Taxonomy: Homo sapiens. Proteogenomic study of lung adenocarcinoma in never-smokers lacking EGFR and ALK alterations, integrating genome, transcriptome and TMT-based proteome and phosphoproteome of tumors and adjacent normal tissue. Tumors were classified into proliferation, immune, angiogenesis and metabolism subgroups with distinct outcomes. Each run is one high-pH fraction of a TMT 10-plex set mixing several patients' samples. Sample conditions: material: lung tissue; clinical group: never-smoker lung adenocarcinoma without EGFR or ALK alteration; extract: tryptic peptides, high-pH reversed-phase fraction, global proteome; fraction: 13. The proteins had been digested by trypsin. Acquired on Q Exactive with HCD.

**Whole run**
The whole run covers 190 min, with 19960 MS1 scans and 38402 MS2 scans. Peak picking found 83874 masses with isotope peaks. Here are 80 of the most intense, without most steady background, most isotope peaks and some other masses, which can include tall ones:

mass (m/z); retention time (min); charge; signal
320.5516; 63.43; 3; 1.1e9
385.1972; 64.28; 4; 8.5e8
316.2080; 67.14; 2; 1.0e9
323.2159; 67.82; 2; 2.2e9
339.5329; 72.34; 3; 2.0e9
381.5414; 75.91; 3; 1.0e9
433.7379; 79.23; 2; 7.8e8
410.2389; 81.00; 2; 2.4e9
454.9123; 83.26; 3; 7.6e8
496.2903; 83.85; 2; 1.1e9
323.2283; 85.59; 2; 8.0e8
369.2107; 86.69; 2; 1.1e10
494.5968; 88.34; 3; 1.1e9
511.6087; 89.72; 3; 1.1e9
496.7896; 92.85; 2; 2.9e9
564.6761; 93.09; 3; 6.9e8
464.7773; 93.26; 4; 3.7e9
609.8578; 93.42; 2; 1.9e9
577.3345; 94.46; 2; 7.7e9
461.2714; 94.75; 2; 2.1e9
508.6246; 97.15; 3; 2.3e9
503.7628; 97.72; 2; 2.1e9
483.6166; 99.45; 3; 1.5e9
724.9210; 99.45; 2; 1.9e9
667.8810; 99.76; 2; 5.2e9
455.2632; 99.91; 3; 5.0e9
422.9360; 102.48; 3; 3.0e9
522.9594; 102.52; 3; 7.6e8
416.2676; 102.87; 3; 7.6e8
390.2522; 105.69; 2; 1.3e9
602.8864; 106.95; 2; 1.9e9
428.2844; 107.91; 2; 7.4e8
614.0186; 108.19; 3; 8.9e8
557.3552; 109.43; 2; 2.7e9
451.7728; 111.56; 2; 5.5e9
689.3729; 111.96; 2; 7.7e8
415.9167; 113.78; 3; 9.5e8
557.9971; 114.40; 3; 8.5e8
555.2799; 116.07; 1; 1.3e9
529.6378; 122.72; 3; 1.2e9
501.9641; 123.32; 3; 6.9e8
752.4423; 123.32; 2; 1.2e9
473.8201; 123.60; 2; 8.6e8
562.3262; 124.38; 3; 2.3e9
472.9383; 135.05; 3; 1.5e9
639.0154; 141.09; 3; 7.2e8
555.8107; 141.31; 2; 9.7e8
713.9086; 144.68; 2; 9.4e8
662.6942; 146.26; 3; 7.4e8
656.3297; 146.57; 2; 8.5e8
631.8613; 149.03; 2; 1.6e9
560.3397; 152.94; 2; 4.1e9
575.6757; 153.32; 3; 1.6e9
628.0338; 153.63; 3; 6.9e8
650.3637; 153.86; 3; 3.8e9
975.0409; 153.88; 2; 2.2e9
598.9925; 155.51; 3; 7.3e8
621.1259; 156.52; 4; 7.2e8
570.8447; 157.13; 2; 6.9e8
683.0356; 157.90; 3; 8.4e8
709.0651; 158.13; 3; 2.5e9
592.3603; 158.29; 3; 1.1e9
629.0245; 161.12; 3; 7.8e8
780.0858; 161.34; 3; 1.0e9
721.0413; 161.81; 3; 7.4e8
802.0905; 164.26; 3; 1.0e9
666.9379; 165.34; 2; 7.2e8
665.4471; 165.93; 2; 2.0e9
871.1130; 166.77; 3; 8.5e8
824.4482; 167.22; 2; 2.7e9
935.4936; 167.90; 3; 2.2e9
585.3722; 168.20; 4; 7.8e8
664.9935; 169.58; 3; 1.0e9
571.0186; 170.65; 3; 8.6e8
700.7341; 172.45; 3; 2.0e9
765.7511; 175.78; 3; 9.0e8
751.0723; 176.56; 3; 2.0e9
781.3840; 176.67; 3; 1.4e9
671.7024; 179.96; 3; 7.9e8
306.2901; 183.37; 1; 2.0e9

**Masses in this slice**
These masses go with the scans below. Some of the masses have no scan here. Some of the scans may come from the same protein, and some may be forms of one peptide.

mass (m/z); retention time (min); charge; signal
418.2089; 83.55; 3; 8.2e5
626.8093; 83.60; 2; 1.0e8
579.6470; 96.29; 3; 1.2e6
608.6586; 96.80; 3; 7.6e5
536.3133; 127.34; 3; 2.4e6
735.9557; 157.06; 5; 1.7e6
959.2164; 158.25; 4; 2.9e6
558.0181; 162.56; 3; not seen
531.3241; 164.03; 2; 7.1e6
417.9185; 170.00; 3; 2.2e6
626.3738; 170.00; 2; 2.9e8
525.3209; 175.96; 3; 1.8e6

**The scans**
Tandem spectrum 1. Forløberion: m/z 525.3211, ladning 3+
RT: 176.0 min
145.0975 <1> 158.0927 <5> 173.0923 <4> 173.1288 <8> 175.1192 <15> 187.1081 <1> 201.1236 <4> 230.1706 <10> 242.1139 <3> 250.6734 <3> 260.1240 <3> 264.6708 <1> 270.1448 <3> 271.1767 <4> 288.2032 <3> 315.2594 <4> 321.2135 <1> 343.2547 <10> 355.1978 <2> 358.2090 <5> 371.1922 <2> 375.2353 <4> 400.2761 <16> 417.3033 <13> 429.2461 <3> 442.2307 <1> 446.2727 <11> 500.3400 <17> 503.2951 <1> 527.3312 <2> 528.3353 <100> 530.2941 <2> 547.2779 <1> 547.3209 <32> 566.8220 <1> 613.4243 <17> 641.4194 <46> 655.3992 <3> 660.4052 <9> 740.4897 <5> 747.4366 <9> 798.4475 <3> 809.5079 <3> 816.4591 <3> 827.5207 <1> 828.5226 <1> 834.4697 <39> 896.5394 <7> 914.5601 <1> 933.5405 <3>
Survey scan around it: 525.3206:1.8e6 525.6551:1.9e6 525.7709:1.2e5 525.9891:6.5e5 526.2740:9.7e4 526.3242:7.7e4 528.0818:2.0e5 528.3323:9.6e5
Assigned peaks:
* 175.1192 = y1 +R
* 288.2032 = y2 +L
* 375.2353 = y3 +S
* 446.2727 = y4 +A
* 547.3209 = y5 +T
* 660.4052 = y6 +I
* 747.4366 = y7 +S
* 834.4697 = y8 +S
* 933.5405 = y9 +V
* 343.2547 = b1 +[TMT6plex]-I
* 400.2761 = b2 +G
* 528.3353 = b3 +Q
* 641.4194 = b4 +I
* 740.4897 = b5 +V
* 827.5207 = b6 +S
* 914.5601 = b7 +S
* 158.0927 = y1-17
* 271.1767 = y2-17
* 358.2090 = y3-17
* 429.2461 = y4-17
* 530.2941 = y5-17
* 816.4591 = y8-18
* 809.5079 = b6-18
* 896.5394 = b7-18
* 315.2594 = a1
* 500.3400 = a3
* 613.4243 = a4
* 145.0975 = int TA-28
* 173.0923 = int TA
* 173.1288 = int SI-28
* 187.1081 = int VS
* 201.1236 = int SI
* 242.1139 = int TAS-18
* 260.1240 = int TAS
* 230.1706 = whole tag
Hits:
  [TMT6plex]-IGQIVSSITASLR [99%]

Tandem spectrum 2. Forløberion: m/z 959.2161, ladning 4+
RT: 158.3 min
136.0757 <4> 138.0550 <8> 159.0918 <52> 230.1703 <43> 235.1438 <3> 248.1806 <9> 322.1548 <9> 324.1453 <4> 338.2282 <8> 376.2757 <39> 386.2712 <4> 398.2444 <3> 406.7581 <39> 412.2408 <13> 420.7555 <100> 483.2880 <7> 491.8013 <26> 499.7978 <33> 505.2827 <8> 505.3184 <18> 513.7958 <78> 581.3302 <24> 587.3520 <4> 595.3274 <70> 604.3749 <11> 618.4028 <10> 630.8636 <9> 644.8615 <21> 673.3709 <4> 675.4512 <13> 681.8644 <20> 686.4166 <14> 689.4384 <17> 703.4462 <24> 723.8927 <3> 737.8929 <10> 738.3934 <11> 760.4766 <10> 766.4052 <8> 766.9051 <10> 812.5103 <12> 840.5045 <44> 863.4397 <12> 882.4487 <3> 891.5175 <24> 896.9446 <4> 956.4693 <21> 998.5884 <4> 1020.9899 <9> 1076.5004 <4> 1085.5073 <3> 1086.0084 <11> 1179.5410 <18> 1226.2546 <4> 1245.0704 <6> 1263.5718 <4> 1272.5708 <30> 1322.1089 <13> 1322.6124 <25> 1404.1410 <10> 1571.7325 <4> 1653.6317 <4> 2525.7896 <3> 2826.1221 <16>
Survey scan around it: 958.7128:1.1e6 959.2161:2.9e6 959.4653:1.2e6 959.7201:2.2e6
Assigned peaks:
* 376.2757 = y1 +K[TMT6plex]
* 505.3184 = y2 +E
* 618.4028 = y3 +L
* 689.4384 = y4 +A
* 760.4766 = y5 +A
* 891.5175 = y6 +M
* 681.8644 = y10^2
* 863.4397 = y13^2 +FSE
* 956.4693 = y15^2 +GE
* 1020.9899 = y16^2 +E
* 1085.5073 = y17^2 +E
* 1179.5410 = y19^2 +GM
* 1272.5708 = y21^2 +GE
* 1322.1089 = y22^2 +V
* 386.2712 = b1 +[TMT6plex]-R
* 604.3749 = b3 +AF
* 703.4462 = b4 +V
* 840.5045 = b5 +H
* 420.7555 = b5^2
* 513.7958 = b6^2 +W
* 595.3274 = b7^2 +Y
* 644.8615 = b8^2 +V
* 673.3709 = b9^2 +G
* 737.8929 = b10^2 +E
* 766.4052 = b11^2 +G
* 1076.5004 = y17-18^2
* 1263.5718 = y21-18^2
* 587.3520 = b3-17
* 686.4166 = b4-17
* 412.2408 = b5-17^2
* 505.2827 = b6-17^2
* 675.4512 = a4
* 812.5103 = a5
* 324.1453 = int HW
* 136.0757 = immonium Y
* 159.0918 = immonium W
* 230.1703 = whole tag
* 738.3934 = b10^2 M+1
* 766.9051 = b11^2 M+1
* 1086.0084 = y17^2 M+1
* 1322.6124 = y22^2 M+1
Hits:
  [TMT6plex]-RAFVHWYVGEGMEEGEFSEAREDMAALEK[TMT6plex] isolated at M+2 [99%]

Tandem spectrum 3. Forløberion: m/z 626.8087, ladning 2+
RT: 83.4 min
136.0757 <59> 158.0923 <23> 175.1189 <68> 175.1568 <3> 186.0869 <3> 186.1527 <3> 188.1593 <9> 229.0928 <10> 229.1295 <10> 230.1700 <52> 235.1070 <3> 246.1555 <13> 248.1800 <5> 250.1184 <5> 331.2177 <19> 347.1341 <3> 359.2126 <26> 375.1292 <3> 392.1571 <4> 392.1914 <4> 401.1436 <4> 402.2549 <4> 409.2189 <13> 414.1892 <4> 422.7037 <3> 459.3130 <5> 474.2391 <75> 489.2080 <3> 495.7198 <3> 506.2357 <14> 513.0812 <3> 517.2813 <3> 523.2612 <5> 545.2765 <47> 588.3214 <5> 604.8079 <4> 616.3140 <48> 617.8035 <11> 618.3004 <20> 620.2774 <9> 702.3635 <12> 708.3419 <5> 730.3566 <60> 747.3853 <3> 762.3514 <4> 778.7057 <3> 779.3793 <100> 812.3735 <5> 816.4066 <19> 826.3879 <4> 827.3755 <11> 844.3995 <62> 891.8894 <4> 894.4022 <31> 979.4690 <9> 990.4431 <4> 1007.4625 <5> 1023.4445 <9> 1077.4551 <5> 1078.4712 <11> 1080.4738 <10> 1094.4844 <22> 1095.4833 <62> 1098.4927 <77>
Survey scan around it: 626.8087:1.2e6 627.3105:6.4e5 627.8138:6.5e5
Assigned peaks:
* 175.1189 = y1 +R
* 246.1555 = y2 +A
* 409.2189 = y3 +Y
* 523.2612 = y4 +N
* 708.3419 = y6 +AN
* 779.3793 = y7 +A
* 894.4022 = y8 +D
* 359.2126 = b1 +[TMT6plex]-E
* 474.2391 = b2 +D
* 545.2765 = b3 +A
* 616.3140 = b4 +A
* 730.3566 = b5 +N
* 844.3995 = b6 +N
* 1007.4625 = b7 +Y
* 158.0923 = y1-17
* 229.1295 = y2-17
* 392.1914 = y3-17
* 506.2357 = y4-17
* 620.2774 = y5-17
* 762.3514 = y7-17
* 826.3879 = b6-18
* 827.3755 = b6-17
* 990.4431 = b7-17
* 331.2177 = a1
* 517.2813 = a3
* 588.3214 = a4
* 702.3635 = a5
* 816.4066 = a6
* 979.4690 = a7
* 617.8035 = prec-18^2
* 618.3004 = prec-17^2
* 186.0869 = int AN
* 229.0928 = int NN
* 235.1070 = int YA
* 392.1571 = int NNY
* 136.0757 = immonium Y
* 230.1700 = whole tag
Hits:
  [TMT6plex]-EDAANNYAR [99%]

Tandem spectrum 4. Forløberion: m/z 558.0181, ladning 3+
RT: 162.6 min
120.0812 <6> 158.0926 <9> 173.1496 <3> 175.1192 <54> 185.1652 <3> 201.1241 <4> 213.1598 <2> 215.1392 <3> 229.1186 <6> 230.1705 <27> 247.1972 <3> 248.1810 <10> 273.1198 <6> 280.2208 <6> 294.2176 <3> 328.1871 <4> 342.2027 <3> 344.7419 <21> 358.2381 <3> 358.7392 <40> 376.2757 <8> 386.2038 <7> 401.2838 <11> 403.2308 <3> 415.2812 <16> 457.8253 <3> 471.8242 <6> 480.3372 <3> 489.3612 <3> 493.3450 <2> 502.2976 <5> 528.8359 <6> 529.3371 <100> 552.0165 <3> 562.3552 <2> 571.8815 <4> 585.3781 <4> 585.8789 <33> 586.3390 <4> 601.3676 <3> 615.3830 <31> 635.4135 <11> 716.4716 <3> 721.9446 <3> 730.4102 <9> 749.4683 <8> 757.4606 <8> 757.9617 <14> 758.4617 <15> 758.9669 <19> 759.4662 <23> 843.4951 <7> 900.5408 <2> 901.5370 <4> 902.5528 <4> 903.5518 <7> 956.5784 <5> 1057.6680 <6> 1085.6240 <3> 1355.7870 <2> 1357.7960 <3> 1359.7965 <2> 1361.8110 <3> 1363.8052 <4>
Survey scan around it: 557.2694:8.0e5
Assigned peaks:
* 175.1192 = y1 +R
* 403.2308 = y3 +LD
* 502.2976 = y4 +V
* 615.3830 = y5 +L
* 730.4102 = y6 +D
* 843.4951 = y7 +I
* 956.5784 = y8 +I
* 1085.6240 = y9 +E
* 294.2176 = b1^2 +[TMT6plex]-K[TMT6plex]
* 716.4716 = b2 +E
* 358.7392 = b2^2
* 415.2812 = b3^2 +I
* 471.8242 = b4^2 +I
* 1057.6680 = b5 +D
* 529.3371 = b5^2
* 585.8789 = b6^2 +L
* 635.4135 = b7^2 +V
* 749.4683 = b9^2 +LD
* 158.0926 = y1-17
* 273.1198 = y2-17
* 386.2038 = y3-17
* 552.0165 = prec-18^3
* 185.1652 = int LV-28
* 201.1241 = int ID-28
* 213.1598 = int LV
* 229.1186 = int ID
* 328.1871 = int DLV
* 342.2027 = int IID
* 230.1705 = whole tag
Hits:
  [TMT6plex]-K[TMT6plex]EIIDLVLDR [99%]

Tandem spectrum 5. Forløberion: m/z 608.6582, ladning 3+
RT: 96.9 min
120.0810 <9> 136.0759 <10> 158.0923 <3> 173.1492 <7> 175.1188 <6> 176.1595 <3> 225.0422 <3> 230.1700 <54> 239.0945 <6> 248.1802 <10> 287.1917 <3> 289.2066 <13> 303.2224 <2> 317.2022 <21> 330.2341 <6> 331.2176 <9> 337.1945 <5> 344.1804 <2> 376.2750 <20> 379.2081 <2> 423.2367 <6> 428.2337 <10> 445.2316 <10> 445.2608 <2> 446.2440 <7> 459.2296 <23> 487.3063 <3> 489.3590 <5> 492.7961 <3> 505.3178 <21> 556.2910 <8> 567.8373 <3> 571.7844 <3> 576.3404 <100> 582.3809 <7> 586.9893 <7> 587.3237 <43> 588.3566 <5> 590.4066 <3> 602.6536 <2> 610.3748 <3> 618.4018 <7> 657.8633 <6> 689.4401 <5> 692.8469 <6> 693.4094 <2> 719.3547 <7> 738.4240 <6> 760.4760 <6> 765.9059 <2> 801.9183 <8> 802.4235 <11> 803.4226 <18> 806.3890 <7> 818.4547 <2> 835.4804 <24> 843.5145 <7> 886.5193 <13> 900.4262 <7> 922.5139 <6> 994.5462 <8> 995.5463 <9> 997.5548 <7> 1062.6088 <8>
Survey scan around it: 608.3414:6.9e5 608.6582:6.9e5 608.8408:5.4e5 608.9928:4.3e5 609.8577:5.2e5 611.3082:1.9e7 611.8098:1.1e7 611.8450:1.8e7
Assigned peaks:
* 376.2750 = y1 +K[TMT6plex]
* 505.3178 = y2 +E
* 618.4018 = y3 +L
* 689.4401 = y4 +A
* 760.4760 = y5 +A
* 317.2022 = b1 +[TMT6plex]-S
* 446.2440 = b2 +E
* 337.1945 = b4^2 +AR
* 802.4235 = b5 +E
* 459.2296 = b6^2 +D
* 487.3063 = y2-18
* 843.5145 = y6-64
* 428.2337 = b2-18
* 900.4262 = b6-17
* 289.2066 = a1
* 587.3237 = prec-64^3
* 602.6536 = prec-18^3
* 230.1700 = whole tag
Hits:
  [TMT6plex]-SEAREDM[Oxidation]AALEK[TMT6plex] [99%]

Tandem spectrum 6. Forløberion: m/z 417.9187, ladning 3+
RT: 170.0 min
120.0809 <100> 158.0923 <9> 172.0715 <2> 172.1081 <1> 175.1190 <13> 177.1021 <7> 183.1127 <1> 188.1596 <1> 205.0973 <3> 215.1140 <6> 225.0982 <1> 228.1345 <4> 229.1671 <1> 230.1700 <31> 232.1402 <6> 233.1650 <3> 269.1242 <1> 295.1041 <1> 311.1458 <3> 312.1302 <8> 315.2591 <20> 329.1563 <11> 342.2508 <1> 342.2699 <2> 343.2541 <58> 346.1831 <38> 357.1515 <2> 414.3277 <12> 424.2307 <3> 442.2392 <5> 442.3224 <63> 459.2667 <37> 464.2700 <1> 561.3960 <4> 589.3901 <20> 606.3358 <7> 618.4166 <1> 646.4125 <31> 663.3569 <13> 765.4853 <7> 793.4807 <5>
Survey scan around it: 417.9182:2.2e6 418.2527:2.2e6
Assigned peaks:
* 175.1190 = y1 +R
* 232.1402 = y2 +G
* 346.1831 = y3 +N
* 459.2667 = y4 +L
* 606.3358 = y5 +F
* 663.3569 = y6 +G
* 343.2541 = b1 +[TMT6plex]-L
* 442.3224 = b2 +V
* 589.3901 = b3 +F
* 646.4125 = b4 +G
* 793.4807 = b5 +F
* 158.0923 = y1-17
* 215.1140 = y2-17
* 329.1563 = y3-17
* 442.2392 = y4-17
* 315.2591 = a1
* 414.3277 = a2
* 561.3960 = a3
* 618.4166 = a4
* 765.4853 = a5
* 172.0715 = int NG
* 177.1021 = int FG-28
* 205.0973 = int FG
* 228.1345 = int LN
* 120.0809 = immonium F
* 230.1700 = whole tag
Hits:
  [TMT6plex]-LVFGFLNGR [99%]

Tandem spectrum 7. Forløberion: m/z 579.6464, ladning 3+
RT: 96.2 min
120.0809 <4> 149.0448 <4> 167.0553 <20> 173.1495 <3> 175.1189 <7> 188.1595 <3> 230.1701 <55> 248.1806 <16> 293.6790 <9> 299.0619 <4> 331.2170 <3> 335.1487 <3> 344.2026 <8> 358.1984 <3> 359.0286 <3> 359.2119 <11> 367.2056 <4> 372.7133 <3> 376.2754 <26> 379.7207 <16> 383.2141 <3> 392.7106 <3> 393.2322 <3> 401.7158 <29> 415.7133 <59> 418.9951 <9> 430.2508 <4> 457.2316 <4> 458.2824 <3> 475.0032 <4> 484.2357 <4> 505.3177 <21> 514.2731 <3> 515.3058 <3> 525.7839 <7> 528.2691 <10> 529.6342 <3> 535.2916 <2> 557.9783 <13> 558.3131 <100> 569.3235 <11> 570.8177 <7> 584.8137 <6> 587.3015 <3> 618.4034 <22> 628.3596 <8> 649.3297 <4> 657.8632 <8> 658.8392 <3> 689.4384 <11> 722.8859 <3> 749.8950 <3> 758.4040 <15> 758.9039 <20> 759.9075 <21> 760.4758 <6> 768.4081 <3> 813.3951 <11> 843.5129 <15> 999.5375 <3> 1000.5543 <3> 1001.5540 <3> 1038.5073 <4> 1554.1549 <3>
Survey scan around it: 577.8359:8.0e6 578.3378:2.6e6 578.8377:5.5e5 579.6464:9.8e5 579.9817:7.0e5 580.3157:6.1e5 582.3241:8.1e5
Compared with scan 5, this peptide measures about 87.04 Da lighter. Shared peaks include that scan's y1, y2, y3, y4 and y5. Moved by the same mass, divided by the ion's charge: that scan's b2 to 359.2119 (b1 here), b4^2 to 293.6790 (b3^2 here), b6^2 to 415.7133 (b5^2 here).
Assigned peaks:
* 376.2754 = y1 +K[TMT6plex]
* 505.3177 = y2 +E
* 618.4034 = y3 +L
* 689.4384 = y4 +A
* 760.4758 = y5 +A
* 359.2119 = b1 +[TMT6plex]-E
* 430.2508 = b2 +A
* 293.6790 = b3^2 +R
* 358.1984 = b4^2 +E
* 415.7133 = b5^2 +D
* 843.5129 = y6-64
* 569.3235 = b3-17
* 813.3951 = b5-17
* 331.2170 = a1
* 558.3131 = prec-64^3
* 230.1701 = whole tag
Hits:
  [TMT6plex]-EAREDM[Oxidation]AALEK[TMT6plex] [99%]

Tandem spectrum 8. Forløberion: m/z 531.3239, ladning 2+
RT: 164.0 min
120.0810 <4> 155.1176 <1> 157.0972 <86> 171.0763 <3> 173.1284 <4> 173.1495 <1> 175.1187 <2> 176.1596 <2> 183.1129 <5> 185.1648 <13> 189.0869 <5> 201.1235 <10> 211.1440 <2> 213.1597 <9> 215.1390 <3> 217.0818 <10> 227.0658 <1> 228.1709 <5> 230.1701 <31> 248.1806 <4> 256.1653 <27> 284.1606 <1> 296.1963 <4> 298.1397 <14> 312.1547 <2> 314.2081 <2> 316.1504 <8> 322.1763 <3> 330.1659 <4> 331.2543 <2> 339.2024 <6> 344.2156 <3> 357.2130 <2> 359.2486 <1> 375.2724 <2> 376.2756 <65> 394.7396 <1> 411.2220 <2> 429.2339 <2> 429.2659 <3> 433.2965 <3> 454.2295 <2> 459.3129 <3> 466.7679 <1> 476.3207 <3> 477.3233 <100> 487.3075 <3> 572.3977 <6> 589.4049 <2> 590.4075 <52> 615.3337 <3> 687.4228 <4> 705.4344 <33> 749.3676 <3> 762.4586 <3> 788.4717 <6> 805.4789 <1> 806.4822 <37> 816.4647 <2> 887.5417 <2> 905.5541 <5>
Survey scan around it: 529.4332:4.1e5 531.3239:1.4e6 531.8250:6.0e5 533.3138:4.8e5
Assigned peaks:
* 376.2756 = y1 +K[TMT6plex]
* 477.3233 = y2 +T
* 590.4075 = y3 +L
* 705.4344 = y4 +D
* 905.5541 = y6 +LS
* 157.0972 = b2 +GV
* 357.2130 = b4 +LS
* 359.2486 = y1-17
* 459.3129 = y2-18
* 572.3977 = y3-18
* 687.4228 = y4-18
* 344.2156 = y4-18^2
* 887.5417 = y6-18
* 339.2024 = b4-18
* 454.2295 = b5-18
* 173.1284 = int LS-28
* 183.1129 = int LS-18
* 185.1648 = int VL-28
* 201.1235 = int LS
* 213.1597 = int VL
* 215.1390 = int LT
* 298.1397 = int LSD-18
* 312.1547 = int DLT-18
* 316.1504 = int LSD
* 330.1659 = int DLT
* 429.2339 = int LSDL
* 230.1701 = whole tag
Hits:
  GVLSDLTK[TMT6plex] [99%]

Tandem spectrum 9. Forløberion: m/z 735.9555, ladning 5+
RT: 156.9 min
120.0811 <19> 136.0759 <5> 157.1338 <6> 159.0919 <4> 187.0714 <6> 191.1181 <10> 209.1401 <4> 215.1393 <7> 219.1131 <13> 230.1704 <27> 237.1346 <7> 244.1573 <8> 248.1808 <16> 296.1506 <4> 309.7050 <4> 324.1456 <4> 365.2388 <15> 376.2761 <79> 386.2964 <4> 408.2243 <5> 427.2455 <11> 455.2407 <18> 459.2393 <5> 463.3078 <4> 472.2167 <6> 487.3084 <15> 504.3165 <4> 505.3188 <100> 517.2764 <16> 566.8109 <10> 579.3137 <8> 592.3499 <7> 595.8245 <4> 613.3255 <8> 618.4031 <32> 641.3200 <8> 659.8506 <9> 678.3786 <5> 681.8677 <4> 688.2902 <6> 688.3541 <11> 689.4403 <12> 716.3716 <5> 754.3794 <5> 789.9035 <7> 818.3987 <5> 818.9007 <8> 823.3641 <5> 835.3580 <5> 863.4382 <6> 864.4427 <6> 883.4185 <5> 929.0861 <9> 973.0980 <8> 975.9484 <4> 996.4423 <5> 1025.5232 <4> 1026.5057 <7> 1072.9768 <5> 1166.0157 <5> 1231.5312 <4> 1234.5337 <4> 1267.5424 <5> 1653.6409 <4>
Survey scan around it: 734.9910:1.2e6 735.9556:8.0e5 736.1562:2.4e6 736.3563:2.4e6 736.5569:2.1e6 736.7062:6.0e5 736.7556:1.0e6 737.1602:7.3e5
Relative to scan 5, this peptide measures about 1851.79 Da heavier. Shared peaks include scan 5's y1, y2, y3 and y4.
Assigned peaks:
* 376.2761 = y1 +K[TMT6plex]
* 505.3188 = y2 +E
* 618.4031 = y3 +L
* 309.7050 = y3^2
* 689.4403 = y4 +A
* 681.8677 = y10^2
* 789.9035 = y12^2 +SE
* 863.4382 = y13^2 +F
* 517.2764 = b6^2
* 566.8109 = b7^2 +V
* 688.3541 = b10^2 +GEG
* 818.3987 = b12^2 +ME
* 975.9484 = b15^2 +EGE
* 929.0861 = b22^3
* 996.4423 = b24^3 +MA
* 487.3084 = y2-18
* 244.1573 = y2-18^2
* 187.0714 = int GE
* 209.1401 = int VH-28
* 237.1346 = int VH
* 296.1506 = int HW-28
* 324.1456 = int HW
* 472.2167 = int ARED
* 120.0811 = immonium F
* 136.0759 = immonium Y
* 159.0919 = immonium W
* 230.1704 = whole tag
* 818.9007 = b12^2 M+1
Hits:
  [TMT6plex]-AFVHWYVGEGMEEGEFSEAREDMAALEK[TMT6plex] [90%]

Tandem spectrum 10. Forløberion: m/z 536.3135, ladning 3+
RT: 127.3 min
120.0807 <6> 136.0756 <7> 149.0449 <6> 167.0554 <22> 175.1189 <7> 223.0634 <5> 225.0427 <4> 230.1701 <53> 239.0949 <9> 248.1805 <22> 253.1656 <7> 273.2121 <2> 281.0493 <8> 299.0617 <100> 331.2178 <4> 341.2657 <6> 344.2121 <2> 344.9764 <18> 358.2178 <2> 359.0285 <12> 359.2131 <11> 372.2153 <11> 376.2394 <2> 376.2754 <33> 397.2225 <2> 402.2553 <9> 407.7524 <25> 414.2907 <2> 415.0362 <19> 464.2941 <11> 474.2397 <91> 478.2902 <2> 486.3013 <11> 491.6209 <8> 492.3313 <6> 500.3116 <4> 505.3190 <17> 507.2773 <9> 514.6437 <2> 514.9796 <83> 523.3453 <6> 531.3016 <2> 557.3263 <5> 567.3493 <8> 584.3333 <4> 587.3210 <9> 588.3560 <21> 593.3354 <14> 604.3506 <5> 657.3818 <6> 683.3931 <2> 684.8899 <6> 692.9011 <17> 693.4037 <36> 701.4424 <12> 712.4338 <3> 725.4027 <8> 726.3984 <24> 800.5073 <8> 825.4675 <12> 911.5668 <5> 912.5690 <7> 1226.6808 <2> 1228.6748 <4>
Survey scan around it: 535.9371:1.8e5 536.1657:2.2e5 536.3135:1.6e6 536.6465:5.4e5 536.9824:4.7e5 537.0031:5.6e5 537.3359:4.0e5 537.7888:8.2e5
Assigned peaks:
* 376.2754 = y1 +K[TMT6plex]
* 505.3190 = y2 +E
* 253.1656 = y2^2
* 567.3493 = y7^2
* 359.2131 = b1 +[TMT6plex]-E
* 474.2397 = b2 +D
* 587.3210 = b3 +L
* 372.2153 = b4^2 +R
* 478.2902 = b6^2 +VL
* 588.3560 = y3-64
* 701.4424 = y4-64
* 800.5073 = y5-64
* 726.3984 = b4-17
* 825.4675 = b5-17
* 331.2178 = a1
* 514.9796 = prec-64^3
* 230.1701 = whole tag
Hits:
  [TMT6plex]-EDLRVLM[Oxidation]EK[TMT6plex] [99%]

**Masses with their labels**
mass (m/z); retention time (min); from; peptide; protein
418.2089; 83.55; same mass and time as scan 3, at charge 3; [TMT6plex]-EDAANNYAR; TUBA1A (or a close relative)
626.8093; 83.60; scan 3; [TMT6plex]-EDAANNYAR; TUBA1A (or a close relative)
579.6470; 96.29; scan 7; [TMT6plex]-EAREDM[Oxidation]AALEK[TMT6plex]; TUBA1A (or a close relative)
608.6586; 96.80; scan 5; [TMT6plex]-SEAREDM[Oxidation]AALEK[TMT6plex]; TUBA1A (or a close relative)
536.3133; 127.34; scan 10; [TMT6plex]-EDLRVLM[Oxidation]EK[TMT6plex]; S100A10
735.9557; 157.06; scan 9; [TMT6plex]-AFVHWYVGEGMEEGEFSEAREDMAALEK[TMT6plex]; TUBA1A (or a close relative)
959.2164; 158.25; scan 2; [TMT6plex]-RAFVHWYVGEGMEEGEFSEAREDMAALEK[TMT6plex] isolated at M+2; TUBA1A (or a close relative)
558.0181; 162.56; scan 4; [TMT6plex]-K[TMT6plex]EIIDLVLDR; TUBA1A (or a close relative)
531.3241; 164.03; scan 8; GVLSDLTK[TMT6plex]; TSPAN14
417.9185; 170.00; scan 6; [TMT6plex]-LVFGFLNGR; PNP
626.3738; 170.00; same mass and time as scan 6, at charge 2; [TMT6plex]-LVFGFLNGR; PNP
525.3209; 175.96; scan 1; [TMT6plex]-IGQIVSSITASLR; TUBA1A (or a close relative)

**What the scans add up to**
- Scans 1, 2, 3, 4, 5, 7 and 9: 7 peptides of Tubulin alpha-1A chain (TUBA1A, Q71U36). These scans cover residues 97-105, 112-121, 231-243 and 402-430 of its 451 residues. Each could also come from a close relative.